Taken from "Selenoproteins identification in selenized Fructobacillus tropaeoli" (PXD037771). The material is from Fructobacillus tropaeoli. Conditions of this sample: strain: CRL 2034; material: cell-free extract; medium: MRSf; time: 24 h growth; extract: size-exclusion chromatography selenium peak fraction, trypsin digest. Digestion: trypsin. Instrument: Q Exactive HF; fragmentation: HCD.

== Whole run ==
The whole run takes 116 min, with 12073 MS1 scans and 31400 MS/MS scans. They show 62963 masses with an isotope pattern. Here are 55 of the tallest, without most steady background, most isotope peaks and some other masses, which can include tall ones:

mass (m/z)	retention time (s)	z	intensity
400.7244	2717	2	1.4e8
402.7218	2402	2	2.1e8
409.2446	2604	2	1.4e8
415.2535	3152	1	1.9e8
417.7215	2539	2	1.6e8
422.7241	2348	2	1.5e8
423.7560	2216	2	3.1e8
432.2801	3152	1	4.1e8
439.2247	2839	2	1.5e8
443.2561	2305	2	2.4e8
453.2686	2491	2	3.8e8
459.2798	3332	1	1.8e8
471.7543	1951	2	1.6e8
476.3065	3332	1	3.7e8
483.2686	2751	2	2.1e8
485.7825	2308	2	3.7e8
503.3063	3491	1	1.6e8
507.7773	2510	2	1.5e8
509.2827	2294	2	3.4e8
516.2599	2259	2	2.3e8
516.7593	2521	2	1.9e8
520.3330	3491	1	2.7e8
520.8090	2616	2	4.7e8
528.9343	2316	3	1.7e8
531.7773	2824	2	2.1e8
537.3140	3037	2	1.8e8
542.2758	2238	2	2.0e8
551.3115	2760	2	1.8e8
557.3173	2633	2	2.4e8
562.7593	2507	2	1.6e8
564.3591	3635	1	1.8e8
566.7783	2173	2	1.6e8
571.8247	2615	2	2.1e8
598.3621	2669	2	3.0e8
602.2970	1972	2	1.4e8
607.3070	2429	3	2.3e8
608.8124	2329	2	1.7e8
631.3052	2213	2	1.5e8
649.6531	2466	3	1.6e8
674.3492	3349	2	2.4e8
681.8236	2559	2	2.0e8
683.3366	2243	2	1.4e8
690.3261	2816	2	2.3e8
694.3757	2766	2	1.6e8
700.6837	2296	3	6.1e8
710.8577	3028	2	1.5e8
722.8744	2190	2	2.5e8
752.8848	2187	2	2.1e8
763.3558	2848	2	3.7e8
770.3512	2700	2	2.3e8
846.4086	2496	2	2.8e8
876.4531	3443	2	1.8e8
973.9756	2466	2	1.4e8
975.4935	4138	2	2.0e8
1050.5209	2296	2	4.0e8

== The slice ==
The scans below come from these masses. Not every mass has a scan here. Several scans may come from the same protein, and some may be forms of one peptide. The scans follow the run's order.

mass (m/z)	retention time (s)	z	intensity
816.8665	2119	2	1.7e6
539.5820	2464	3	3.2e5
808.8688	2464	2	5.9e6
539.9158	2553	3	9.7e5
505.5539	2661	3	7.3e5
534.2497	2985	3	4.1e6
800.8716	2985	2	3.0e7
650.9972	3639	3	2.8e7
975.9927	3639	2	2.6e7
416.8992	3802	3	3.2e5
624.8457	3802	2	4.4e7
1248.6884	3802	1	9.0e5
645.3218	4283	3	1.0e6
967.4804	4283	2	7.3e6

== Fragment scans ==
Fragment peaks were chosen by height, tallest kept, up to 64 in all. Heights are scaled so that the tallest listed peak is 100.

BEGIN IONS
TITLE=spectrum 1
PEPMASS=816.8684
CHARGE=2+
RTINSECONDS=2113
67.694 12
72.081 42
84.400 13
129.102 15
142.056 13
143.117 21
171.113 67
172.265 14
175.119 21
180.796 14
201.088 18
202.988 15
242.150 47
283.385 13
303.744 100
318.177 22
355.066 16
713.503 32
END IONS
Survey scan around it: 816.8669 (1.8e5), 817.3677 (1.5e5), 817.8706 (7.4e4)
Possible peptides:
1. VAAEGM[+15.9949]TYVM[+15.9949]TEGNK, uncertain, 60%
Source protein: Elongation factor Ts (tsf, A0A3F3GZQ5), if the peptide is right
Explained peaks:
mz,ion
72.081,immonium V
129.102,y1-18
143.117,a2
171.113,b2
201.088,internal AE
242.150,b3
318.177,y3

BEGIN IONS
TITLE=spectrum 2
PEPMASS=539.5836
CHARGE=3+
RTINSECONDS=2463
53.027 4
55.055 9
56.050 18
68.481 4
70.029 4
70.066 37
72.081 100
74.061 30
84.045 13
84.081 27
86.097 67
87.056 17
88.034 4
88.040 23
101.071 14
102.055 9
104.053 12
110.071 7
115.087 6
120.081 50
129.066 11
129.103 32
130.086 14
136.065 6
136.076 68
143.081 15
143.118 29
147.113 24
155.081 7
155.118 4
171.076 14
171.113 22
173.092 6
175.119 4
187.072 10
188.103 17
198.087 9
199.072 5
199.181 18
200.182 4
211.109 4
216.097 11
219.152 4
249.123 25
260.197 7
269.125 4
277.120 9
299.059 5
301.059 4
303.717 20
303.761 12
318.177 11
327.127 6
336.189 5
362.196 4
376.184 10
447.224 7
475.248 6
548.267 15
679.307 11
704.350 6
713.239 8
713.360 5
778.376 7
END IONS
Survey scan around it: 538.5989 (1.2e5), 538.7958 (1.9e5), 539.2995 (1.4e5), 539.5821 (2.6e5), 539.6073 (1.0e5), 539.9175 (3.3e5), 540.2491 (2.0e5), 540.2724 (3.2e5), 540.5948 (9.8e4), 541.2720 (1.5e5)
Possible peptides:
1. VAAEGM[+15.9949]TYVMTEGNK, secure, 99%
Source protein: Elongation factor Ts (tsf, A0A3F3GZQ5)
Explained peaks:
mz,ion
72.081,immonium V
74.061,y1^2
84.045,immonium E-18
84.081,immonium K-17
87.056,immonium N
102.055,immonium E
104.053,immonium M
129.103,y1-18
130.086,y1-17
136.076,immonium Y
143.118,a2
147.113,y1
171.113,b2
318.177,y3
447.224,y4
548.267,y5
679.307,y6
778.376,y7

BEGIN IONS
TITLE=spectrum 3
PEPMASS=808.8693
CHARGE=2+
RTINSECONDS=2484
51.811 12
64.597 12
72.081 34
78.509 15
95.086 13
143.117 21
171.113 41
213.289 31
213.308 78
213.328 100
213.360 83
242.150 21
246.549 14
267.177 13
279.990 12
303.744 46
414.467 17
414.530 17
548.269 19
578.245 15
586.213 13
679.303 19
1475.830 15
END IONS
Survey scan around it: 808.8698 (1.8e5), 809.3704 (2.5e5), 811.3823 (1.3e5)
Same neutral mass as scan 2, in a different charge state and at about the same time. Recurring here: scan 2's b2, y5 and y6.
Possible peptides:
1. VAAEGM[+15.9949]TYVMTEGNK, probable, 85%
Source protein: Elongation factor Ts (tsf, A0A3F3GZQ5)
Explained peaks:
mz,ion
72.081,immonium V
143.117,a2
171.113,b2
242.150,b3
548.269,y5
679.303,y6

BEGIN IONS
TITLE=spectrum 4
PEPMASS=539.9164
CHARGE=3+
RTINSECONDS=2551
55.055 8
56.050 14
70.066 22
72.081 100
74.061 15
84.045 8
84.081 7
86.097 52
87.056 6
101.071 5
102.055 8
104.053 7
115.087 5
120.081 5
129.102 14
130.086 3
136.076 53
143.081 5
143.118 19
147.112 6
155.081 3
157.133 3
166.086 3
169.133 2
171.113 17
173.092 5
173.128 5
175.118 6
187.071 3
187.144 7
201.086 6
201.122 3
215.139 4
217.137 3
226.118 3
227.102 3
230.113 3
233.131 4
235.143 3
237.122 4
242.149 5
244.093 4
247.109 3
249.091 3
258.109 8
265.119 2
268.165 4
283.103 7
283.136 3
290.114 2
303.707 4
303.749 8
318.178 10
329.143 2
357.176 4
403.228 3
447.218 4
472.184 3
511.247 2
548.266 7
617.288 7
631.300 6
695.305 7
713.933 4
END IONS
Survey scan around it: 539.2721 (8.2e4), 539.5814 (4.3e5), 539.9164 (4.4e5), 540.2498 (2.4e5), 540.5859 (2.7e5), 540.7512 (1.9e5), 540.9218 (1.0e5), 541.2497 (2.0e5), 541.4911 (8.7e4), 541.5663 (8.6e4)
Possible peptides:
1. VAAEGMTYVM[+15.9949]TEGNK as its M+1 isotope, secure, 98%
Source protein: Elongation factor Ts (tsf, A0A3F3GZQ5)
Explained peaks:
mz,ion
72.081,immonium V
74.061,y1^2
84.045,immonium E-18
84.081,immonium K-17
87.056,immonium N
102.055,immonium E
104.053,immonium M
115.087,internal AA-28
129.102,y1-18
130.086,y1-17
136.076,immonium Y
143.081,internal AA
143.118,a2
147.112,y1
171.113,b2
173.092,internal AE-28
187.071,internal EG
201.086,internal AE
237.122,internal TY-28
242.149,b3
247.109,internal VM[+15.9949]
249.091,internal M[+15.9949]T
258.109,internal AEG
265.119,internal TY
290.114,internal GMT
318.178,y3
329.143,internal AAEG
447.218,y4
548.266,y5
631.300,y6-64
695.305,y6

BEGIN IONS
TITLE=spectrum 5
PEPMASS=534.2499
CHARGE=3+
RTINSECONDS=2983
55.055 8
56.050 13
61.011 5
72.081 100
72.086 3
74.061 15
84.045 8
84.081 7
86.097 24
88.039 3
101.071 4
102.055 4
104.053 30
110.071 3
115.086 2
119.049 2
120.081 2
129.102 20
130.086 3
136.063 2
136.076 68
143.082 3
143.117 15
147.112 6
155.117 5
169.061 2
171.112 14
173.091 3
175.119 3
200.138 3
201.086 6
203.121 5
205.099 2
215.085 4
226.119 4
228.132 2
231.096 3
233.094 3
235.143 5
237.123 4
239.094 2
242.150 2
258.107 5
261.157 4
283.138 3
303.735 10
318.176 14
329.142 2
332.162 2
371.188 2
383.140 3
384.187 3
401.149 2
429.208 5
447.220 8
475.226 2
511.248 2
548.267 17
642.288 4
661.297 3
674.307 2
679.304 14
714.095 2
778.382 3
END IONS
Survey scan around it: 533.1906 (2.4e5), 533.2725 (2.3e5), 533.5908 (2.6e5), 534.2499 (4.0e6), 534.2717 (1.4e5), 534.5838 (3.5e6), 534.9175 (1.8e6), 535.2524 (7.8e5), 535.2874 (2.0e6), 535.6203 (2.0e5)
Compared with scan 3, the neutral mass is about 16.00 Da lighter. Recurring here: that scan's b2, b3, y5 and y6.
Possible peptides:
1. VAAEGMTYVMTEGNK, secure, 99%
Source protein: Elongation factor Ts (tsf, A0A3F3GZQ5)
Explained peaks:
mz,ion
72.081,immonium V
74.061,y1^2
84.045,immonium E-18
84.081,immonium K-17
102.055,immonium E
104.053,immonium M
115.086,internal AA-28
129.102,y1-18
130.086,y1-17
136.076,immonium Y
143.082,internal AA
143.117,a2
147.112,y1
171.112,b2
173.091,internal AE-28
201.086,internal AE
205.099,internal MT-28
215.085,internal MT-18
231.096,internal TE
233.094,internal MT
242.150,b3
258.107,internal AEG
261.157,y2
318.176,y3
332.162,internal VMT
371.188,b4
429.208,y4-18
447.220,y4
548.267,y5
642.288,b7-18
661.297,y6-18
679.304,y6
778.382,y7

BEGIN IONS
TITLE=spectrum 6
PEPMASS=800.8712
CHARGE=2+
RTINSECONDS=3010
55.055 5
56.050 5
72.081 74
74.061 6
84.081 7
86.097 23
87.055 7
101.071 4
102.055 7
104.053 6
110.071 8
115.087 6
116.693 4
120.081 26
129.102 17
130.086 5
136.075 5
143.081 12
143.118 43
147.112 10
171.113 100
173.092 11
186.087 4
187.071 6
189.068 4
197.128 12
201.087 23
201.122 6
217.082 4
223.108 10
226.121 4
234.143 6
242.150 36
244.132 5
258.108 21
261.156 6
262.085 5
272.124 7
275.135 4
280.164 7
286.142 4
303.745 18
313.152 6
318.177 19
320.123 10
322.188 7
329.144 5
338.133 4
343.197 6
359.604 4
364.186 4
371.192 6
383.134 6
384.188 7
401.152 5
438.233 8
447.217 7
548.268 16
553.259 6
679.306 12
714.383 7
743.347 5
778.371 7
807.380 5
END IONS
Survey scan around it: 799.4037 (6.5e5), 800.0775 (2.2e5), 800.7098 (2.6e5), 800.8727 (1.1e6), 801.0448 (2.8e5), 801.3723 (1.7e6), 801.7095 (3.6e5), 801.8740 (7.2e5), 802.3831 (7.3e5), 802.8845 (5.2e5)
The same neutral mass as scan 5, in a different charge state and at about the same time. Recurring here: scan 5's b4, y1, y2, y3, y4, y5, y6 and y7.
Possible peptides:
1. VAAEGMTYVMTEGNK, secure, 99%
Source protein: Elongation factor Ts (tsf, A0A3F3GZQ5)
Explained peaks:
mz,ion
72.081,immonium V
74.061,immonium T
84.081,immonium K-17
87.055,immonium N
102.055,immonium E
104.053,immonium M
115.087,internal AA-28
129.102,y1-18
130.086,y1-17
136.075,immonium Y
143.081,internal AA
143.118,a2
147.112,y1
171.113,b2
173.092,internal AE-28
187.071,internal EG
189.068,internal GM
201.087,internal AE
242.150,b3
244.132,y2-17
258.108,internal AEG
261.156,y2
272.124,internal AAE
318.177,y3
329.144,internal AAEG
343.197,a4
364.186,internal TYV
371.192,b4
447.217,y4
548.268,y5
679.306,y6
778.371,y7

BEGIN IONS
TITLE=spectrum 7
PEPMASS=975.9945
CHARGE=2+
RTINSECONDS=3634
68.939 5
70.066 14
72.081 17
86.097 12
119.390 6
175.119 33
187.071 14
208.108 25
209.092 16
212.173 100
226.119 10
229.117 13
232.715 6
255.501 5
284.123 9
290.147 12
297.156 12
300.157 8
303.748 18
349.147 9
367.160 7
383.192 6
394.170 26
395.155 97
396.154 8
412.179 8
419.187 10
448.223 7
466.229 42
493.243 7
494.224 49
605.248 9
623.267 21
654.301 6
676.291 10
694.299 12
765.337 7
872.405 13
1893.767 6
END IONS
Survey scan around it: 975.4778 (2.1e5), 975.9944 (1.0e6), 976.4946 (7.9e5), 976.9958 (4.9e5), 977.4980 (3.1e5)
Possible peptides:
1. QPADVEAALALPVAGEEDR, secure, 99%
Source protein: Elongation factor Ts (tsf, A0A3F3GZQ5)
Explained peaks:
mz,ion
70.066,immonium P
72.081,immonium V
86.097,immonium L/I
175.119,y1
187.071,internal AD
208.108,b2-18
209.092,b2-17
226.119,b2
229.117,internal VE
284.123,internal PAD
290.147,y2
297.156,b3
300.157,internal VEA
383.192,internal PADV
394.170,b4-18
395.155,b4-17
412.179,b4
419.187,y3
493.243,y9^2
494.224,b5-17
605.248,y5
623.267,b6-17
676.291,y6
694.299,b7-17
765.337,b8-17
872.405,y8

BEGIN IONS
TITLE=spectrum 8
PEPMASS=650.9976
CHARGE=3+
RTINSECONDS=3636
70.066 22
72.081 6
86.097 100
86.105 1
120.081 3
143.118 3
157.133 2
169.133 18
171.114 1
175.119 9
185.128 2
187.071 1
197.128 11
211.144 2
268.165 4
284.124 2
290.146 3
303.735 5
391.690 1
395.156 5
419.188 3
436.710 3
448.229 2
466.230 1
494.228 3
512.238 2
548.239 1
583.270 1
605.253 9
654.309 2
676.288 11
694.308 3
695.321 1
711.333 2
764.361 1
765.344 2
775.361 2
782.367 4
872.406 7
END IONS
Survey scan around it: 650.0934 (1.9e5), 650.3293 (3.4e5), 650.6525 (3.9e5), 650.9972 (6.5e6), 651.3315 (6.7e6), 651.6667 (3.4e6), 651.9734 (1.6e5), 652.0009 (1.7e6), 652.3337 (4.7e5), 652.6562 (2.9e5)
The same neutral mass as scan 7, at another charge and at about the same time. Recurring here: that scan's y1, y2, y3, y5, y6 and y8.
Possible peptides:
1. QPADVEAALALPVAGEEDR, secure, 99%
Source protein: Elongation factor Ts (tsf, A0A3F3GZQ5)
Explained peaks:
mz,ion
70.066,immonium P
72.081,immonium V
86.097,immonium L/I
143.118,internal VA-28
157.133,internal AL-28
169.133,internal PV-28
171.114,internal VA
175.119,y1
185.128,internal AL
187.071,internal AD
197.128,internal PV
211.144,internal LP
268.165,internal PVA
284.124,internal PAD
290.146,y2
395.156,b4-17
419.188,y3
436.710,y8^2
494.228,b5-17
512.238,internal PADVE
583.270,internal PADVEA
605.253,y5
676.288,y6
694.308,b7-17
711.333,b7
764.361,b8-18
765.344,b8-17
775.361,y7
782.367,b8
872.406,y8

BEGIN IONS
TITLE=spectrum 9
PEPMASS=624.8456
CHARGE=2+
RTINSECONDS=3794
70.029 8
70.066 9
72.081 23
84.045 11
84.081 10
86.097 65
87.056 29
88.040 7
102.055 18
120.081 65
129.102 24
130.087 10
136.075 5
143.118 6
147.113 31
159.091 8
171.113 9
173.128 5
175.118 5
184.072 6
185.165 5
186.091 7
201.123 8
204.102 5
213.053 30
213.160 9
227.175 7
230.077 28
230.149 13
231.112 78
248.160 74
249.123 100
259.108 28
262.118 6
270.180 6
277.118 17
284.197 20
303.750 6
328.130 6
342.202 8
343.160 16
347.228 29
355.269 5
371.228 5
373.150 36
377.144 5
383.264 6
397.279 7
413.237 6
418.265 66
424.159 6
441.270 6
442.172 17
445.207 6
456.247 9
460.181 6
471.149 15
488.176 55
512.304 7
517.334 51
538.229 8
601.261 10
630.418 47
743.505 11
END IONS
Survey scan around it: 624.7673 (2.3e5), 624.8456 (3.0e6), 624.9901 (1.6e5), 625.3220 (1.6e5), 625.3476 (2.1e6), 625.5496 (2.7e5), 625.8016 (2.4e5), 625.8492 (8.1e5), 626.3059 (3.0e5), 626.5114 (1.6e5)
Possible peptides:
1. EFNDLLVAVTK, secure, 99%
Source protein: Elongation factor Ts (tsf, A0A3F3GZQ5)
Explained peaks:
mz,ion
72.081,immonium V
84.045,immonium E-18
84.081,immonium K-17
86.097,immonium L/I
87.056,immonium N
88.040,immonium D
102.055,a1
120.081,immonium F
129.102,y1-18
130.087,y1-17
143.118,internal VA-28
147.113,y1
171.113,internal VA
173.128,internal VT-28
185.165,internal LV-28
201.123,internal VT
213.160,internal LV
227.175,internal LL
230.077,internal ND
230.149,y2-18
248.160,y2
249.123,a2
259.108,b2-18
262.118,internal FN
270.180,internal VAV
277.118,b2
284.197,internal LVA
342.202,internal DLL
343.160,internal NDL
347.228,y3
371.228,internal VAVT
373.150,b3-18
377.144,internal FND
383.264,internal LVAV
397.279,internal LLVA
418.265,y4
441.270,internal DLLV
456.247,internal NDLL
488.176,b4-18
517.334,y5
601.261,b5-18
630.418,y6
743.505,y7

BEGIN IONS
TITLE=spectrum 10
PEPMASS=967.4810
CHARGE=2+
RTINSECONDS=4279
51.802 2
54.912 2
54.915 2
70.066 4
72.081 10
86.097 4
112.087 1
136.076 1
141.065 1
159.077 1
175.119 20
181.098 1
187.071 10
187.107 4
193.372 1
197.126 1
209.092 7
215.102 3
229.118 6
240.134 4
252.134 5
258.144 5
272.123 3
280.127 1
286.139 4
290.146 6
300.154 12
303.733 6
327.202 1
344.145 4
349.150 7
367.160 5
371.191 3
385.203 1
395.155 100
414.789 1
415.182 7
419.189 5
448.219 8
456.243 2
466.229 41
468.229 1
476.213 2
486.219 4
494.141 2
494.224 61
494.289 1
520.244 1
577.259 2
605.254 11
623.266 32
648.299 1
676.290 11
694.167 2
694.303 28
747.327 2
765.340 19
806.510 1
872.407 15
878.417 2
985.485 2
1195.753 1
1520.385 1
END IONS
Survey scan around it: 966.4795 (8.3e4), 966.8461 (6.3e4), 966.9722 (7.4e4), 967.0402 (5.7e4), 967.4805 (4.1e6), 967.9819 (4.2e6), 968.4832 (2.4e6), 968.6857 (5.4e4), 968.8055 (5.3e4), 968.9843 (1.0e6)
Compared with scan 8, this peptide measures about 17.02 Da lighter. The peaks in common include scan 8's y1, y2, y3, y5, y6 and y8. Shifted by that mass: scan 8's b7 to 694.303, b8 to 765.340.
Possible peptides:
1. [-17.0265]-QPADVEAALALPVAGEEDR, secure, 99%
Source protein: Elongation factor Ts (tsf, A0A3F3GZQ5)
Explained peaks:
mz,ion
70.066,immonium P
72.081,immonium V
86.097,immonium L/I
112.087,immonium R-17
159.077,internal AD-28
175.119,y1
181.098,a2
187.071,internal AD
187.107,internal DV-28
209.092,b2
215.102,internal DV
229.118,internal VE
252.134,a3
272.123,internal EAA
280.127,b3
286.139,internal ADV
290.146,y2
300.154,internal VEA
327.202,internal AALA
344.145,internal DVE
367.160,a4
371.191,internal VEAA
395.155,b4
415.182,internal ADVE
419.189,y3
466.229,a5
476.213,b5-18
494.224,b5
605.254,y5
623.266,b6
676.290,y6
694.303,b7
747.327,b8-18
765.340,b8
872.407,y8
878.417,b9
985.485,y9

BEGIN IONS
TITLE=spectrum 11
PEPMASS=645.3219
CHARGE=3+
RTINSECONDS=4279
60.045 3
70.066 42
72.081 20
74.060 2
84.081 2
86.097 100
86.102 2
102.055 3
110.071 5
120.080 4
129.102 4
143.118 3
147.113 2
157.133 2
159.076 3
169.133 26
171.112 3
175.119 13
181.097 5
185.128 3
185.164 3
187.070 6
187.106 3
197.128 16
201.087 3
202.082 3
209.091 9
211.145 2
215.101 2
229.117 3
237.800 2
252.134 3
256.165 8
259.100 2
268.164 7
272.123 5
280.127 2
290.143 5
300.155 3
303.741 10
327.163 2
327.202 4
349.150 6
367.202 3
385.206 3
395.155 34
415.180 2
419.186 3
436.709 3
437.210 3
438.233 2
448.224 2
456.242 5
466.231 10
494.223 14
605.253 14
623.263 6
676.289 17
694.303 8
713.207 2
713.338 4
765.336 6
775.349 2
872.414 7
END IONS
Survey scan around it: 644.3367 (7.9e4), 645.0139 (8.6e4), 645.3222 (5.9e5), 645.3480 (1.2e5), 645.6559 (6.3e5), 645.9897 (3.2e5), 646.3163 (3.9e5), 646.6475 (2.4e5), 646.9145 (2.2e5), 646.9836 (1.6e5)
The same neutral mass as scan 10, at another charge and at about the same time. Recurring here: that scan's b7, b8, y1, y2, y3, y5, y6 and y8.
Possible peptides:
1. [-17.0265]-QPADVEAALALPVAGEEDR, secure, 99%
Source protein: Elongation factor Ts (tsf, A0A3F3GZQ5)
Explained peaks:
mz,ion
70.066,immonium P
72.081,immonium V
86.097,immonium L/I
102.055,immonium E
143.118,internal VA-28
157.133,internal AL-28
159.076,internal AD-28
169.133,internal PV-28
171.112,internal VA
175.119,y1
181.097,a2
185.128,internal AL
187.070,internal AD
187.106,internal DV-28
197.128,internal PV
201.087,internal EA
209.091,b2
211.145,internal LP
215.101,internal DV
229.117,internal VE
252.134,a3
256.165,internal AAL
268.164,internal PVA
272.123,internal EAA
280.127,b3
290.143,y2
300.155,internal VEA
327.202,internal AALA
385.206,internal EAAL
395.155,b4
415.180,internal ADVE
419.186,y3
436.709,y8^2
437.210,y8^2 13C
466.231,a5
494.223,b5
605.253,y5
623.263,b6
676.289,y6
694.303,b7
765.336,b8
775.349,y7
872.414,y8

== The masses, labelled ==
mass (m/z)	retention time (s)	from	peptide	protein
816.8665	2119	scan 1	VAAEGM[+15.9949]TYVM[+15.9949]TEGNK (uncertain)	tsf, if the peptide is right
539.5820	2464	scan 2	VAAEGM[+15.9949]TYVMTEGNK	tsf
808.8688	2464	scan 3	VAAEGM[+15.9949]TYVMTEGNK	tsf
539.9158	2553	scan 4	VAAEGMTYVM[+15.9949]TEGNK as its M+1 isotope	tsf
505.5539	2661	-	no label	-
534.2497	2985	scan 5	VAAEGMTYVMTEGNK	tsf
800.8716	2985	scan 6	VAAEGMTYVMTEGNK	tsf
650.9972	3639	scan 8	QPADVEAALALPVAGEEDR	tsf
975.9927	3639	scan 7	QPADVEAALALPVAGEEDR	tsf
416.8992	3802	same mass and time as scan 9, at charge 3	EFNDLLVAVTK	tsf
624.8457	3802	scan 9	EFNDLLVAVTK	tsf
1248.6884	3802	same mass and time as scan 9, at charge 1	EFNDLLVAVTK	tsf
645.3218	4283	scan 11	[-17.0265]-QPADVEAALALPVAGEEDR	tsf
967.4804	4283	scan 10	[-17.0265]-QPADVEAALALPVAGEEDR	tsf

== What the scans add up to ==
- Scans 2, 3, 4, 5, 6, 7, 8, 9, 10 and 11: 3 peptides of Elongation factor Ts (tsf, A0A3F3GZQ5). These scans cover residues 55-69, 87-97 and 103-121 of its 294 residues. Scan 1 may belong here too.